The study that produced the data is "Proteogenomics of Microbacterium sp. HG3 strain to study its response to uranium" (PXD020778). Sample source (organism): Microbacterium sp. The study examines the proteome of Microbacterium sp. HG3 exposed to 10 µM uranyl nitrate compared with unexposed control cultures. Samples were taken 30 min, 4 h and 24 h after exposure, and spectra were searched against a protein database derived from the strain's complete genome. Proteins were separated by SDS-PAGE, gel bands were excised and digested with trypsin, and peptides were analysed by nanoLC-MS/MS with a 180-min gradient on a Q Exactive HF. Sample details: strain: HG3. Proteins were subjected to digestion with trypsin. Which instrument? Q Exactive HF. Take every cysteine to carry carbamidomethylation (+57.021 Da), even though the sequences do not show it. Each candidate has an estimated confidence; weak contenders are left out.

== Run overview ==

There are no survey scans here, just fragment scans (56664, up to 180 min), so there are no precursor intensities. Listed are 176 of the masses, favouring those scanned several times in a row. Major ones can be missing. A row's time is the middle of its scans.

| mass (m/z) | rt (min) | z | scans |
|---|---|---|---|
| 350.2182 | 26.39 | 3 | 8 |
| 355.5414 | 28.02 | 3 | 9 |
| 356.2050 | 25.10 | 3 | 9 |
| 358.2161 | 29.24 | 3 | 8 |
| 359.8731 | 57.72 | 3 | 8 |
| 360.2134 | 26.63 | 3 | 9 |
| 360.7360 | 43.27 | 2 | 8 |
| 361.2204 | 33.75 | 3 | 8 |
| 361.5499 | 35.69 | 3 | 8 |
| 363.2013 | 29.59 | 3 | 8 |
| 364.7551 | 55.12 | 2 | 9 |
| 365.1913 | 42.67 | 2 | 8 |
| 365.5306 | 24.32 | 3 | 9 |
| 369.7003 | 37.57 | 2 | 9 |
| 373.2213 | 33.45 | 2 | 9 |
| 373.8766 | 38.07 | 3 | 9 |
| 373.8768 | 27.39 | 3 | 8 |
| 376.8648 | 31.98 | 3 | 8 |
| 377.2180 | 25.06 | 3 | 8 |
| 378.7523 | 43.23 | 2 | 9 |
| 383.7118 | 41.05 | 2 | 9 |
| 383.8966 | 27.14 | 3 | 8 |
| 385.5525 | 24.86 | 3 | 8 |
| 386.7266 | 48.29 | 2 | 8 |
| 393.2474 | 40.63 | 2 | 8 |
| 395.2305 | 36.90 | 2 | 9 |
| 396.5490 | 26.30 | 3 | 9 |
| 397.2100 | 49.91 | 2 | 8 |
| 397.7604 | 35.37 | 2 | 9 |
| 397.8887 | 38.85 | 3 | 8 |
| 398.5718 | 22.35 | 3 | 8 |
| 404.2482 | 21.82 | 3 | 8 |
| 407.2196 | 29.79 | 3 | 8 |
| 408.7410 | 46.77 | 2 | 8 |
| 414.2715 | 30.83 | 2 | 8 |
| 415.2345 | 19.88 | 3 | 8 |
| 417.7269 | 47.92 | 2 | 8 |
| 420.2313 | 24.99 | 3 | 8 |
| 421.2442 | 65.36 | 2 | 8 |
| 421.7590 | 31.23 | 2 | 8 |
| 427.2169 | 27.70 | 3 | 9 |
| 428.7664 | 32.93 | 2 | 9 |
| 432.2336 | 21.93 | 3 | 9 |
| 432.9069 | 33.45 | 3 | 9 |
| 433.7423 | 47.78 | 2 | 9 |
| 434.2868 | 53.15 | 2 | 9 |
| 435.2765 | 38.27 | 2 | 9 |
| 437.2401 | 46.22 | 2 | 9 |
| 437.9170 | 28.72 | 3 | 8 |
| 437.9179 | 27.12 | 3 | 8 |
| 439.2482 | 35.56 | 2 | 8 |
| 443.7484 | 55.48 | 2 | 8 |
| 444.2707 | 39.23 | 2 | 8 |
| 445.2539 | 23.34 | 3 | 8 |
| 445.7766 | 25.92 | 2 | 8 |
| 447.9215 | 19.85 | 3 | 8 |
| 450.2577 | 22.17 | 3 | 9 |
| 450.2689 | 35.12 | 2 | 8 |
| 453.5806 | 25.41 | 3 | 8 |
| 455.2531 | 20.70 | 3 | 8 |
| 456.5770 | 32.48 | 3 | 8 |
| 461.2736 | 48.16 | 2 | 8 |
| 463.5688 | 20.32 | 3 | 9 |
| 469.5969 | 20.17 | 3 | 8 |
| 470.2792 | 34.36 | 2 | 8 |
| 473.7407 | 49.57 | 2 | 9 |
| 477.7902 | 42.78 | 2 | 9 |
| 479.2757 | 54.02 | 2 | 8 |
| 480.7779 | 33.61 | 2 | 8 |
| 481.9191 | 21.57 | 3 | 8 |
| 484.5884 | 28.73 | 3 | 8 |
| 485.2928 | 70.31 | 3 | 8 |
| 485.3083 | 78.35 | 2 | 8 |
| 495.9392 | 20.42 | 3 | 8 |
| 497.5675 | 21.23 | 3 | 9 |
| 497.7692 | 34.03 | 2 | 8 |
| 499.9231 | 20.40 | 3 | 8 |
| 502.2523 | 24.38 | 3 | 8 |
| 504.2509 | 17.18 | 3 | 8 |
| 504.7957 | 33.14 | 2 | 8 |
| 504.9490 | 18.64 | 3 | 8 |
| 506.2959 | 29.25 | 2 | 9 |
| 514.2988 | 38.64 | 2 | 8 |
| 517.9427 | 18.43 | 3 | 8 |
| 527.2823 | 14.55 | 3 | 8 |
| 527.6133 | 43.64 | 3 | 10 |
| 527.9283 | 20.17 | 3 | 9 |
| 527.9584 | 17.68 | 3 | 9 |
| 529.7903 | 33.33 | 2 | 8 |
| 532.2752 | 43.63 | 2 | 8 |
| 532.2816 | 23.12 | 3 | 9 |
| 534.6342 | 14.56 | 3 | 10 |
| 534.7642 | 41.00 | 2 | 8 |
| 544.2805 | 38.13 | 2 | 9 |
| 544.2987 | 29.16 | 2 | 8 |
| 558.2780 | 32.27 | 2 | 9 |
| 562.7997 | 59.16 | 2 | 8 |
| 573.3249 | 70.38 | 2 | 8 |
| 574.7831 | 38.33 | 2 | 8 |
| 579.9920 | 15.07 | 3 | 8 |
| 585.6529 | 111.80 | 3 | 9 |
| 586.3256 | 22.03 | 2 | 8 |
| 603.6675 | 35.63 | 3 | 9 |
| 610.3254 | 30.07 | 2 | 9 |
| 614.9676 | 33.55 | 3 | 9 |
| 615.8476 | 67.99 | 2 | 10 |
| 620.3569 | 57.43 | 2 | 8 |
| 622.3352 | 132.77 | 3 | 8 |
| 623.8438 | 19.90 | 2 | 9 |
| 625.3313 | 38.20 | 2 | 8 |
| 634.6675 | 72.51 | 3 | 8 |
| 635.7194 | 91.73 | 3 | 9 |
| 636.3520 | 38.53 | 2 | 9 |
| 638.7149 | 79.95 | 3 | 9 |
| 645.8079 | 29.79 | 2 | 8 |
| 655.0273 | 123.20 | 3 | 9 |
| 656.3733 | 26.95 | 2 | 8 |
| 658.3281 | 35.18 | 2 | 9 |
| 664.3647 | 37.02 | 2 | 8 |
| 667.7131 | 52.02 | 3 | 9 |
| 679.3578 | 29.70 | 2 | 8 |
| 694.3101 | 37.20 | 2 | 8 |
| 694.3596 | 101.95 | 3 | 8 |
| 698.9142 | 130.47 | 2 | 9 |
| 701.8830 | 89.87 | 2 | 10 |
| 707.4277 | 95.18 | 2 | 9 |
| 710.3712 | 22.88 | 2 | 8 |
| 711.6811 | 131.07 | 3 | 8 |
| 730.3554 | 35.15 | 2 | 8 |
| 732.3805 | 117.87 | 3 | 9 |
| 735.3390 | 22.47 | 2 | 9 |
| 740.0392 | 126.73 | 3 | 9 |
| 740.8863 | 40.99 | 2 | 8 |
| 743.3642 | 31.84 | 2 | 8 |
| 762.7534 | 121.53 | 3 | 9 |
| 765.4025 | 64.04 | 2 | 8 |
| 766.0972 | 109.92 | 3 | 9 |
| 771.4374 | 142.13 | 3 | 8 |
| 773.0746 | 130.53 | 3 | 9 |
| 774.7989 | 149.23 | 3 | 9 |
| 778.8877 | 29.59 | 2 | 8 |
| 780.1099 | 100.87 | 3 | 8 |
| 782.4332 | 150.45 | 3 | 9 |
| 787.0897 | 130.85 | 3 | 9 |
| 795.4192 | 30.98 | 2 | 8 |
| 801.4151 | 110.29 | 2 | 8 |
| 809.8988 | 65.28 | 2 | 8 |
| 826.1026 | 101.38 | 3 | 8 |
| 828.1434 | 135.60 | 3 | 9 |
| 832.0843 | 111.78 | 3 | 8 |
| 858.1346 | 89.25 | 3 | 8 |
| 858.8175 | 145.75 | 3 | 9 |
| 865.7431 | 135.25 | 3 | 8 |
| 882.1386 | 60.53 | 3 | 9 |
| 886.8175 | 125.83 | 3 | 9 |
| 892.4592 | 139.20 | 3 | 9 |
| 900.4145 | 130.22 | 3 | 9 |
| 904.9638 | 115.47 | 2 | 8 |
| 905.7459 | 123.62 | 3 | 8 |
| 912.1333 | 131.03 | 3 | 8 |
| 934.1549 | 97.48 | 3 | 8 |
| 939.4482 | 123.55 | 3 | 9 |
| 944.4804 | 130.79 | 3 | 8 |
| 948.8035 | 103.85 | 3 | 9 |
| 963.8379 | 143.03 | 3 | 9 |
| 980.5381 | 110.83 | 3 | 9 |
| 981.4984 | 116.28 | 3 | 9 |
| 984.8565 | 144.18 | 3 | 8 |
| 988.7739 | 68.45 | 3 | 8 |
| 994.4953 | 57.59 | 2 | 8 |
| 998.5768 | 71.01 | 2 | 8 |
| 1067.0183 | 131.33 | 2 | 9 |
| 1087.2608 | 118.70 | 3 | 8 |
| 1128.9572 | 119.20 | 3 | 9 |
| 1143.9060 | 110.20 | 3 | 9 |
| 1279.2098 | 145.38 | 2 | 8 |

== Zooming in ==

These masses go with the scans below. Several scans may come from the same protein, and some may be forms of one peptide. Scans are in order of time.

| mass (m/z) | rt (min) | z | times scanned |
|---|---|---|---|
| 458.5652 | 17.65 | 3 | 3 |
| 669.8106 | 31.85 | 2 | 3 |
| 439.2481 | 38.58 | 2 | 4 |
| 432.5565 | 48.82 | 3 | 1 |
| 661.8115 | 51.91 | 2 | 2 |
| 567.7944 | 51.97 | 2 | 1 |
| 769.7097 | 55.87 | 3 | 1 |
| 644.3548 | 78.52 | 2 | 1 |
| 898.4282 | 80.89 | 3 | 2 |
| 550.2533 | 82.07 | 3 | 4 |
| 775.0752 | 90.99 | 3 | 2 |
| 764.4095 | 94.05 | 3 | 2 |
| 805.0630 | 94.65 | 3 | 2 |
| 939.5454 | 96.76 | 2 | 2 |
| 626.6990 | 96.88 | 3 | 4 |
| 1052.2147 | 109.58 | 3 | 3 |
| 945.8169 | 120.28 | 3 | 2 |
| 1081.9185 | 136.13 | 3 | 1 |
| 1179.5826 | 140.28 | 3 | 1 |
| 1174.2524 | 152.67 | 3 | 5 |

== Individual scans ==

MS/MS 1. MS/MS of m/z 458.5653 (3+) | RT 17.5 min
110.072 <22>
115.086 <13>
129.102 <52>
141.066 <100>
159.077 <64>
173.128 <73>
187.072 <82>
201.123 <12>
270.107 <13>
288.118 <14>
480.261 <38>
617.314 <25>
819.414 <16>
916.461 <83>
Candidates:
* ADATVPTTHGTFR	very likely, 90%
Source protein: Bifunctional 3,4-dihydroxy-2-butanone-4-phosphate synthase/GTP cyclohydrolase II (NMQ05_12355, A0ACD4B2Z0, Microbacterium maritypicum)
Assignments: y4 at 480.261, y5 at 617.314, y7 at 819.414, y8 at 916.461, b2 at 187.072, a2 at 159.077, internal TV-CO at 173.128, internal TV at 201.123, internal DAT-H2O at 270.107, internal DAT at 288.118, imm(H) at 110.072

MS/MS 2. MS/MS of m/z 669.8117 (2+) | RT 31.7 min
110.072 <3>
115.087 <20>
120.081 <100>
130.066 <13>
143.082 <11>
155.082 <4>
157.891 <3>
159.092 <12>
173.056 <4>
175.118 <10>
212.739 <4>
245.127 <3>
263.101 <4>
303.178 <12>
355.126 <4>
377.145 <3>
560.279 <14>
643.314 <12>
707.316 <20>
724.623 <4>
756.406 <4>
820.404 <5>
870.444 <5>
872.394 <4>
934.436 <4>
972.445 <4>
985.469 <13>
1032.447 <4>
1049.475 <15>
Candidates:
* AAFDNLM[Oxidation]QEQR	near certain, 99%
Assignments: y1 at 175.118, y2 at 303.178, y4 at 560.279, y5 at 707.316, y6 at 820.404, y7 at 934.436, y8 at 1049.475, b2 at 143.082, y5-CH4SO at 643.314, y6-CH4SO at 756.406, y7-CH4SO at 870.444, y8-CH4SO at 985.469, y8-NH3 at 1032.447, b9-CH4SO at 972.445, a2 at 115.087, internal FD at 263.101, internal FDN at 377.145, imm(F) at 120.081

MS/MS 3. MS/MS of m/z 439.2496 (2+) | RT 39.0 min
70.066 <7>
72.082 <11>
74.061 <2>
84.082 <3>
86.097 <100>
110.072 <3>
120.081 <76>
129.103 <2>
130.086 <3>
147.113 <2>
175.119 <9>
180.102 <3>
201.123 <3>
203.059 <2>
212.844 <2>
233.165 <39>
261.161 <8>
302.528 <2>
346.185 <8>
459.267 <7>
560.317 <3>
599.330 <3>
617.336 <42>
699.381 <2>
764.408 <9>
Candidates:
* LFGTIGNR	near certain, 99%
Source protein: Transcriptional regulator (MLI01_02730, A0A4Y4B0Z3, Microbacterium maritypicum)
Assignments: y1 at 175.119, y3 at 346.185, y4 at 459.267, y5 at 560.317, y6 at 617.336, y7 at 764.408, b2 at 261.161, y6-H2O at 599.330, a2 at 233.165, imm(T) at 74.061, imm(L/I) at 86.097, imm(F) at 120.081

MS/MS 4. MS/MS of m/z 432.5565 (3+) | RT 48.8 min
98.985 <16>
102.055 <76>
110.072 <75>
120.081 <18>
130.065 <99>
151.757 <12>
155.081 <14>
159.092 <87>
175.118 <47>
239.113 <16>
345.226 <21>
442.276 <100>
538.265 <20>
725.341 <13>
Candidates:
* HTALDWEPGLR via the M+1 peak	toss-up, 50%
* HTAIDWEPGLR via the M+1 peak	toss-up, 50%
Mass alone cannot separate the I and L versions.
Assignments, taking the likeliest candidate: y1 at 175.118, y3 at 345.226, y4 at 442.276, b2 at 239.113, b5 at 538.265, internal PG at 155.081, imm(E) at 102.055, imm(H) at 110.072, imm(W) at 159.092

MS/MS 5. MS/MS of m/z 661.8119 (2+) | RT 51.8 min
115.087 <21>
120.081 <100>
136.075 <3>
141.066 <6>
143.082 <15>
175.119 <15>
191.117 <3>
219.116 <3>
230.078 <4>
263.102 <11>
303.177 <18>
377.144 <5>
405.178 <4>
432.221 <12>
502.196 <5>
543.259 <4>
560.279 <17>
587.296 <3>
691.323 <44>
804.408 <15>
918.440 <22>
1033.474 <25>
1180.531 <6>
Compared with scan 2, this peptide measures about 16.00 Da lighter. Recurring here: scan 2's b2, y1, y2 and y4. Moved by the same mass: that scan's y5 to 691.323, y6 to 804.408, y7 to 918.440, y8 to 1033.474.
Candidates:
* AAFDNLMQEQR	near certain, 99%
Assignments: y1 at 175.119, y2 at 303.177, y3 at 432.221, y4 at 560.279, y5 at 691.323, y6 at 804.408, y7 at 918.440, y8 at 1033.474, y9 at 1180.531, b2 at 143.082, b4 at 405.178, y4-NH3 at 543.259, b5-NH3 at 502.196, a2 at 115.087, internal DN at 230.078, internal FD at 263.102, internal FDN at 377.144, imm(F) at 120.081

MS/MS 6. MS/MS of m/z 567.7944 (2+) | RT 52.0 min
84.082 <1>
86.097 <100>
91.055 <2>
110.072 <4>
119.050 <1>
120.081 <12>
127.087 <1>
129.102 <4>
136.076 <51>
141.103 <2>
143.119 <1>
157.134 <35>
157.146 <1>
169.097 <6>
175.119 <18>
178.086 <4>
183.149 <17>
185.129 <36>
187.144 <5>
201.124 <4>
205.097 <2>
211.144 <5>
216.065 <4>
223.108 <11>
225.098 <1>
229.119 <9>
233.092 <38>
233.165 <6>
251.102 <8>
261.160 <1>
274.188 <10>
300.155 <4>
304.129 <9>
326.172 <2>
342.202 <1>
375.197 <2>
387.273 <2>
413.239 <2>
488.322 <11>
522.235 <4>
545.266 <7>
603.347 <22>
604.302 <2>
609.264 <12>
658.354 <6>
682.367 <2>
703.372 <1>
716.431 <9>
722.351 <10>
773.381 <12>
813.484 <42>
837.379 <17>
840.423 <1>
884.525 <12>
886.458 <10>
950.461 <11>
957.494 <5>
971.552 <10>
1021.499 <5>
Candidates:
* LALDLSM[Oxidation]AER	near certain, 99%
Source protein: Transcriptional regulator (MLI01_02730, A0A4Y4B0Z3, Microbacterium maritypicum)
Assignments: y1 at 175.119, y3 at 375.197, y4 at 522.235, y5 at 609.264, y6 at 722.351, y7 at 837.379, y8 at 950.461, y9 at 1021.499, b2 at 185.129, b4 at 413.239, y5-CH4SO at 545.266, y6-CH4SO at 658.354, y7-CH4SO at 773.381, y8-CH4SO at 886.458, y9-CH4SO at 957.494, a2 at 157.134, internal ALD at 300.155, internal LDL at 342.202, imm(L/I) at 86.097

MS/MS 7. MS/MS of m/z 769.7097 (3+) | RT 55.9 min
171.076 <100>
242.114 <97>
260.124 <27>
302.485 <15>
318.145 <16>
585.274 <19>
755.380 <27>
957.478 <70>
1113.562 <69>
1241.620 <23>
Candidates:
* STAYTVSVDAAQGVTTGISAHDR	very likely, 90%
Source protein: Bifunctional 3,4-dihydroxy-2-butanone-4-phosphate synthase/GTP cyclohydrolase II (NMQ05_12355, A0ACD4B2Z0, Microbacterium maritypicum)
Assignments: y5 at 585.274, y7 at 755.380, y9 at 957.478, y11 at 1113.562, y12 at 1241.620, b3 at 260.124, b2-H2O at 171.076, b3-H2O at 242.114

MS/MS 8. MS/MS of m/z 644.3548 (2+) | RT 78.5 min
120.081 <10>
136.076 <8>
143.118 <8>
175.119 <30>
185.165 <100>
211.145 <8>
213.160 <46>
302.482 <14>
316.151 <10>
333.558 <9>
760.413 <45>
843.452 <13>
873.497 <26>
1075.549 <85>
Candidates:
* VLSDLGQIWTR	very likely, 90%
Assignments: y1 at 175.119, y6 at 760.413, y7 at 873.497, y9 at 1075.549, b2 at 213.160, a2 at 185.165, internal LSD at 316.151

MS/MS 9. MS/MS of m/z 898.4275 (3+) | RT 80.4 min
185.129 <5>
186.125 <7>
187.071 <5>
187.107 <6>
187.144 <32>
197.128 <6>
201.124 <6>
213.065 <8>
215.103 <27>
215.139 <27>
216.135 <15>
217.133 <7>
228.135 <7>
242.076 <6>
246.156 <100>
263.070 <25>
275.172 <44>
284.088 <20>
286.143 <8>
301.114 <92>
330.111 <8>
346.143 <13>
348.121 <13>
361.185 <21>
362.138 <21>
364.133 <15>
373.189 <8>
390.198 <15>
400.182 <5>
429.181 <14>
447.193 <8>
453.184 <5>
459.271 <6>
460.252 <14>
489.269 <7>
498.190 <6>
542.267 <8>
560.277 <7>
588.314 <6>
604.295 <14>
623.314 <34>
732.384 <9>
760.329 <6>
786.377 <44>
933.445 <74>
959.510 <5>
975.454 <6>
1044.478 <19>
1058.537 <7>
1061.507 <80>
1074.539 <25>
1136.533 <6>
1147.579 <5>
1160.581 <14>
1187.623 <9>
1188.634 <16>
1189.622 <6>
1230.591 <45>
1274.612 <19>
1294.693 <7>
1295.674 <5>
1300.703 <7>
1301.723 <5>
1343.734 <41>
Candidates: no peptide assigned
Part of the spectrum fits: NGEVDM[Oxidation]VETGSQELIDQVKDVDGAK (3+, m/z 898.09): y3 at 275.172, b3 at 301.114, y4 at 390.198, b4 at 400.182, y5 at 489.269, y6 at 604.295, y7 at 732.384, y9 at 959.510, y10 at 1074.539, y11 at 1187.623, y12 at 1300.703

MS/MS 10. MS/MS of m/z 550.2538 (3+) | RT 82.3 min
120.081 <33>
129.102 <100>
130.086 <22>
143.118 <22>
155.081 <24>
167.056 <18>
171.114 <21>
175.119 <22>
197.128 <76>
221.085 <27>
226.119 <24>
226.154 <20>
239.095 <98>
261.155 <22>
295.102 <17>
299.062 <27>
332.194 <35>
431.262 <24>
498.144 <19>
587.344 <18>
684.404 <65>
Candidates: none found

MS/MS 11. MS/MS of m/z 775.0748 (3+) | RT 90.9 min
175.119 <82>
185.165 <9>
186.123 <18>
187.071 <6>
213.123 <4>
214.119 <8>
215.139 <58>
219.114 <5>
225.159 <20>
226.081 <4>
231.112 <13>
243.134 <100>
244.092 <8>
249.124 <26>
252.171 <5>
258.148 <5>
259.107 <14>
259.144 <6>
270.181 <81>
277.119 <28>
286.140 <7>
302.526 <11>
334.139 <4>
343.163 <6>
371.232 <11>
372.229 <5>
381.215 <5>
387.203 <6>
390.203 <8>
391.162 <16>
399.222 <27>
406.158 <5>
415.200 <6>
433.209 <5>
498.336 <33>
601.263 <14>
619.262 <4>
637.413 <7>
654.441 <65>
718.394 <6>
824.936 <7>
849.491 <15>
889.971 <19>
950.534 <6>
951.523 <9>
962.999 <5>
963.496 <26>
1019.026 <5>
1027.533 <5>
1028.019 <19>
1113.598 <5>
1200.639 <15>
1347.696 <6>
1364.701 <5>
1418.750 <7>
Candidates:
* GVIEFENVAFSYTPDRPLIR	very likely, 90%
Assignments: y1 at 175.119, y4 at 498.336, y5 at 654.441, y12++ at 718.394, y14++ at 824.936, y16++ at 962.999, y17++ at 1027.533, b3 at 270.181, b4 at 399.222, y5-NH3 at 637.413, y7-NH3 at 849.491, y8-NH3 at 950.534, y9-NH3 at 1113.598, y10-NH3 at 1200.639, y11-NH3 at 1347.696, y12-NH3 at 1418.750, y17-NH3++ at 1019.026, b3-H2O at 252.171, b4-H2O at 381.215, internal NV-CO at 186.123, internal NV at 214.119, internal IE-CO at 215.139, internal AF at 219.114, internal EN-H2O at 226.081, internal IE at 243.134, internal EN at 244.092, internal EF-CO at 249.124, internal EF-H2O at 259.107, internal EF at 277.119, internal ENV at 343.163, internal IEF at 390.203, internal FEN at 391.162, internal EFE at 406.158

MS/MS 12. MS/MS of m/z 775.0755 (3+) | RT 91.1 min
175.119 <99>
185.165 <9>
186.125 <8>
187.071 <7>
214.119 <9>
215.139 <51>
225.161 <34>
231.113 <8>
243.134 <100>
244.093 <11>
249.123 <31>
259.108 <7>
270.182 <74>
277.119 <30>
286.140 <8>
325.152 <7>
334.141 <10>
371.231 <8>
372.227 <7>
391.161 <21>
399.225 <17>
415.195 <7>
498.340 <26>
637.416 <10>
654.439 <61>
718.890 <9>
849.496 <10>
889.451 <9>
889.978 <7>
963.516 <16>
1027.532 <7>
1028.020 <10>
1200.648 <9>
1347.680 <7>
The same precursor as scan 11 and at about the same time. The peaks in common include scan 11's b3, b4, y1, y4, y5 and y17++.
Candidates:
* GVIEFENVAFSYTPDRPLIR	very likely, 90%
Assignments: y1 at 175.119, y4 at 498.340, y5 at 654.439, y15++ at 889.451, y17++ at 1027.532, b3 at 270.182, b4 at 399.225, y5-NH3 at 637.416, y7-NH3 at 849.496, y10-NH3 at 1200.648, a4 at 371.231, internal NV-CO at 186.125, internal NV at 214.119, internal IE-CO at 215.139, internal IE at 243.134, internal EN at 244.093, internal EF-CO at 249.123, internal EF-H2O at 259.108, internal EF at 277.119, internal FEN at 391.161

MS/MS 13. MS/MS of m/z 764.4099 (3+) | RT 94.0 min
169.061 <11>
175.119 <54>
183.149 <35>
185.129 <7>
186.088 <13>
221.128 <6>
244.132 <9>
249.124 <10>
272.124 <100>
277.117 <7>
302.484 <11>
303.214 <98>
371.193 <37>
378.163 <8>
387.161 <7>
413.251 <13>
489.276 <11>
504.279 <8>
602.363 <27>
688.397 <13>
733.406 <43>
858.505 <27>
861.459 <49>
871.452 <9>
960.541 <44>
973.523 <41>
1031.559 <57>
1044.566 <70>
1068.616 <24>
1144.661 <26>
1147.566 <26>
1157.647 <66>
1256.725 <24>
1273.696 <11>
Candidates:
* GQKVEDITFEIAVQMLADKR	near certain, 99%
Assignments: y1 at 175.119, y2 at 303.214, y4 at 489.276, y5 at 602.363, y6 at 733.406, y7 at 861.459, y8 at 960.541, y9 at 1031.559, y10 at 1144.661, y11 at 1273.696, b2 at 186.088, b4 at 413.251, b8 at 871.452, b10 at 1147.566, y18-H2O++ at 1044.566, b2-NH3 at 169.061, internal IA at 185.129, internal TF-CO at 221.128, internal TF at 249.124, internal FE at 277.117, internal TFE at 378.163
Likely also present: DGVVLADGLAIESLR (2+, m/z 764.42): b3 at 272.124, b4 at 371.193, y4 at 504.279, y6 at 688.397, y8 at 858.505, y11 at 1157.647, y12 at 1256.725

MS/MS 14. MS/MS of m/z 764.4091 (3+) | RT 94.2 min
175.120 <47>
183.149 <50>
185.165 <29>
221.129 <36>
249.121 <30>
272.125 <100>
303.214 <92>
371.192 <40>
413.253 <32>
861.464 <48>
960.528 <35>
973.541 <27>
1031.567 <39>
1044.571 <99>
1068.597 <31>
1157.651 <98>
Same precursor as scan 13 and at about the same time. Recurring here: scan 13's b4, y1, y2, y7, y8 and y9.
Candidates:
* GQKVEDITFEIAVQMLADKR	very likely, 90%
Assignments: y1 at 175.120, y2 at 303.214, y7 at 861.464, y8 at 960.528, y9 at 1031.567, b4 at 413.253, y18-H2O++ at 1044.571, internal TF-CO at 221.129, internal TF at 249.121

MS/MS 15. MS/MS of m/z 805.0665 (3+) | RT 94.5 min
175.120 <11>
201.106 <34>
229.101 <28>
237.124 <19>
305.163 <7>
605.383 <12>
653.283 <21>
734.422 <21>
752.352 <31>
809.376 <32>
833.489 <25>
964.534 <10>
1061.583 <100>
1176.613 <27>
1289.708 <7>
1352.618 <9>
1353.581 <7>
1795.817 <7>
Candidates:
* HGHGTYVGPMSLDPMVEALVFR	near certain, 99%
Source protein: Transcriptional regulator (MLI01_02730, A0A4Y4B0Z3, Microbacterium maritypicum)
Assignments: y1 at 175.120, y5 at 605.383, y6 at 734.422, y7 at 833.489, y8 at 964.534, y9 at 1061.583, y10 at 1176.613, y11 at 1289.708, b6 at 653.283, b7 at 752.352, b8 at 809.376, b13 at 1352.618, y2-NH3 at 305.163, internal PM-CO at 201.106, internal PM at 229.101

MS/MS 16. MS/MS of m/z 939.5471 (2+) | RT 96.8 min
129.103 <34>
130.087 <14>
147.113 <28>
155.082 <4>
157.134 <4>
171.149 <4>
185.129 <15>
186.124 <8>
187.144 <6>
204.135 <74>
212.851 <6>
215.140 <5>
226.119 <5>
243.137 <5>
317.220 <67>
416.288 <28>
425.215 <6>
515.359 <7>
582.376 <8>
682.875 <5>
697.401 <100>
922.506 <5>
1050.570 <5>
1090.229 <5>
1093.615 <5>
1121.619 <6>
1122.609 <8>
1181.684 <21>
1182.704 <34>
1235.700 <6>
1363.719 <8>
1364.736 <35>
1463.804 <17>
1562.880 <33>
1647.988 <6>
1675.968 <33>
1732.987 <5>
Candidates:
* RALAGLDPQQALEVVLGK	near certain, 99%
Assignments: y1 at 147.113, y2 at 204.135, y3 at 317.220, y4 at 416.288, y5 at 515.359, y11 at 1181.684, b6 at 582.376, b7 at 697.401, b9 at 922.506, b10 at 1050.570, b11 at 1121.619, b13 at 1363.719, y1-H2O at 129.103, y1-NH3 at 130.087, y2-H2O at 186.124, a11 at 1093.615, internal AL-CO at 157.134, internal AL at 185.129, internal PQ at 226.119, internal PQQA at 425.215

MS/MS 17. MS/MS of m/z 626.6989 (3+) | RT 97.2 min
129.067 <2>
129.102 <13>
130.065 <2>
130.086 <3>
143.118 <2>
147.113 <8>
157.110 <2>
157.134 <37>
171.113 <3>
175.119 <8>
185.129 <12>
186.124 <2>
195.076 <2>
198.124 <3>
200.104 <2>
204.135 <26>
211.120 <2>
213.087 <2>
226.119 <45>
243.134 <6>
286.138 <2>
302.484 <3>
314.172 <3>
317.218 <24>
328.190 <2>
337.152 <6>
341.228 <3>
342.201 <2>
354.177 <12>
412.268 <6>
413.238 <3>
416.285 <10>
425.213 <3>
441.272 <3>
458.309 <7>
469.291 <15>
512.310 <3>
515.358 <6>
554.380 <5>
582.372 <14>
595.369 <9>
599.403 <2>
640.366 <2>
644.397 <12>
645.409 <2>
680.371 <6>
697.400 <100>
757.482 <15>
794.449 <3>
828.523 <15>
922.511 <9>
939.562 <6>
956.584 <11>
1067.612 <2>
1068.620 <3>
Same neutral mass as scan 16, at another charge and at about the same time. Recurring here: that scan's b6, b7, b9, y1, y2, y3, y4 and y5.
Candidates:
* RALAGLDPQQALEVVLGK	near certain, 99%
Assignments: y1 at 147.113, y2 at 204.135, y3 at 317.218, y4 at 416.285, y5 at 515.358, y6 at 644.397, y7 at 757.482, y8 at 828.523, y9 at 956.584, b3 at 341.228, b4 at 412.268, b5 at 469.291, b6 at 582.372, b7 at 697.400, b8 at 794.449, b9 at 922.511, y1-H2O at 129.102, y1-NH3 at 130.086, y2-H2O at 186.124, y9-NH3 at 939.562, y10-NH3 at 1067.612, b2-NH3 at 211.120, b4-NH3++ at 198.124, b7-NH3 at 680.371, a6 at 554.380, internal AG at 129.067, internal GL-CO at 143.118, internal AL-CO at 157.134, internal GL at 171.113, internal AL at 185.129, internal QA at 200.104, internal DP at 213.087, internal PQ at 226.119, internal LE at 243.134, internal GLD at 286.138, internal ALE at 314.172, internal EVV at 328.190, internal LEV at 342.201, internal PQQ at 354.177, internal ALEV at 413.238, internal PQQA at 425.213, internal LEVV at 441.272

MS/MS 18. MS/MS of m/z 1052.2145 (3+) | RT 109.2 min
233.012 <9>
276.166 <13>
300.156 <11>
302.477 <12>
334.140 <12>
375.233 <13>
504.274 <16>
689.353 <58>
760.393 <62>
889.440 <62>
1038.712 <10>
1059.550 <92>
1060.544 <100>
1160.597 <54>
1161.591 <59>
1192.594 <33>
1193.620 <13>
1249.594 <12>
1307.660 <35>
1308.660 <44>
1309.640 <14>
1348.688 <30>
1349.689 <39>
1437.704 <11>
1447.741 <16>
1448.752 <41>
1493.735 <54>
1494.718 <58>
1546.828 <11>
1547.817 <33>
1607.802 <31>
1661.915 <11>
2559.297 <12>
Candidates: none found
Part of the spectrum fits: GLAQSLNEHEIGVVVLGEFTGIEAGQEVTR (3+, m/z 1051.54): y2 at 276.166, y3 at 375.233, y4 at 504.274, y6 at 689.353, y7 at 760.393, y8 at 889.440, y11 at 1160.597, b11 at 1192.594, y12 at 1307.660, b13 at 1348.688, b15 at 1546.828

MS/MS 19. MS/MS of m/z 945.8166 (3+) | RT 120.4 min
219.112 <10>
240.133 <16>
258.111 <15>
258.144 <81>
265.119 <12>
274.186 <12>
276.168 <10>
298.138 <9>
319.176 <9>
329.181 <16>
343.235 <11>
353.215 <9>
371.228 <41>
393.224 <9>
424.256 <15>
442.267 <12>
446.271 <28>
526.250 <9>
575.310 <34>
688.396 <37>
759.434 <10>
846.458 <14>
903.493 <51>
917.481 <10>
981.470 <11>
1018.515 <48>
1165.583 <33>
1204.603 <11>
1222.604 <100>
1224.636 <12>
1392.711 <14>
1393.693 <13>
Candidates: unknown
Part of the spectrum fits: SVAIAPAEVEGAFAEGLGFDGSAIEGLTR (3+, m/z 945.48): b3 at 258.144, y2 at 276.168, b4 at 371.228, b5 at 442.267, y4 at 446.271, y6 at 688.396, y7 at 759.434, y9 at 903.493, y10 at 1018.515, y11 at 1165.583, y12 at 1222.604, y14 at 1392.711

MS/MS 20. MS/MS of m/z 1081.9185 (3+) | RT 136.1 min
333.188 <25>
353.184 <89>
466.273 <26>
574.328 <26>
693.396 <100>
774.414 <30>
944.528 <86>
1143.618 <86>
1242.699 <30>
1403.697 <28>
Candidates:
* AAAWVQASAVGWATAAEVDAVGIMRALGLAASR via the M+3 peak	toss-up, 60%
Assignments: y3 at 333.188, y6 at 574.328, y14++ at 693.396, y23++ at 1143.618

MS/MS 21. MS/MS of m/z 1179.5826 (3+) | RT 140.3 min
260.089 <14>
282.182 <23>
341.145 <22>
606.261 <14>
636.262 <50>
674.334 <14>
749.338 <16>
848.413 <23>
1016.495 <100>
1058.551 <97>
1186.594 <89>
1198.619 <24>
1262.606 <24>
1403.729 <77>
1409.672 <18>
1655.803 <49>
Candidates:
* DGSVVAAGPIVDTLTAETLTDTFGM[Oxidation]PIVLSSDDGR	toss-up, 60%
Assignments: y6 at 636.262, y7 at 749.338, y8 at 848.413, y10 at 1058.551, y12 at 1262.606, y13 at 1409.672, b3 at 260.089, b4-H2O at 341.145

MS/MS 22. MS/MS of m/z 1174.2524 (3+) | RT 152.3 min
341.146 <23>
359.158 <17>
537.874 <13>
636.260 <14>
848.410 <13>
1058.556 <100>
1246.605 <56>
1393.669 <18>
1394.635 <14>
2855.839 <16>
Candidates:
* DGSVVAAGPIVDTLTAETLTDTFGMPIVLSSDDGR	toss-up, 60%
Assignments: y6 at 636.260, y8 at 848.410, y10 at 1058.556, y12 at 1246.605, y13 at 1393.669, b4 at 359.158, b4-H2O at 341.146

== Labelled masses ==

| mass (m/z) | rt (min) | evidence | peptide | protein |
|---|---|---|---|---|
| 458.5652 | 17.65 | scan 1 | ADATVPTTHGTFR | Bifunctional 3,4-dihydroxy-2-butanone-4-phosphate synthase/GTP cyclohydrolase II (A0ACD4B2Z0) |
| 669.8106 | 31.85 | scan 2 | AAFDNLM[Oxidation]QEQR | - |
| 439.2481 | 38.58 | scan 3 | LFGTIGNR | Transcriptional regulator (A0A4Y4B0Z3) |
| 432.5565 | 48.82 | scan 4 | HTALDWEPGLR via the M+1 peak (I or L uncertain) | - |
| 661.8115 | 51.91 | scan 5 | AAFDNLMQEQR | - |
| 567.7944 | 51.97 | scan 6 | LALDLSM[Oxidation]AER | Transcriptional regulator (A0A4Y4B0Z3) |
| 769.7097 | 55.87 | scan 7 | STAYTVSVDAAQGVTTGISAHDR | Bifunctional 3,4-dihydroxy-2-butanone-4-phosphate synthase/GTP cyclohydrolase II (A0ACD4B2Z0) |
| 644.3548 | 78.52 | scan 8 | VLSDLGQIWTR | - |
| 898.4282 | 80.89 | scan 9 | unassigned | - |
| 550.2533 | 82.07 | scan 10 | unassigned | - |
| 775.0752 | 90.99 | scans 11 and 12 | GVIEFENVAFSYTPDRPLIR | - |
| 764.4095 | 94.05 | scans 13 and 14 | GQKVEDITFEIAVQMLADKR | - |
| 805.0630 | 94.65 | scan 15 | HGHGTYVGPMSLDPMVEALVFR | Transcriptional regulator (A0A4Y4B0Z3) |
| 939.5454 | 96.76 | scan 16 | RALAGLDPQQALEVVLGK | - |
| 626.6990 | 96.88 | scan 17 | RALAGLDPQQALEVVLGK | - |
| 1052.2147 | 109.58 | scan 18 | unassigned | - |
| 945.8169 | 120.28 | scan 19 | unassigned | - |
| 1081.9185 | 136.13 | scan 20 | AAAWVQASAVGWATAAEVDAVGIMRALGLAASR via the M+3 peak (uncertain) | - |
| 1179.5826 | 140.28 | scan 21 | DGSVVAAGPIVDTLTAETLTDTFGM[Oxidation]PIVLSSDDGR (uncertain) | - |
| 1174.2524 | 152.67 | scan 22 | DGSVVAAGPIVDTLTAETLTDTFGMPIVLSSDDGR (uncertain) | - |

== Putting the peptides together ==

- Scans 1 and 7: 2 peptides of Bifunctional 3,4-dihydroxy-2-butanone-4-phosphate synthase/GTP cyclohydrolase II (NMQ05_12355, A0ACD4B2Z0, Microbacterium maritypicum). These scans cover residues 82-104 and 221-233 of its 422 residues.
- Scans 3, 6 and 15: 3 peptides of Transcriptional regulator (MLI01_02730, A0A4Y4B0Z3, Microbacterium maritypicum). These scans cover residues 59-80, 100-109 and 150-157 of its 231 residues.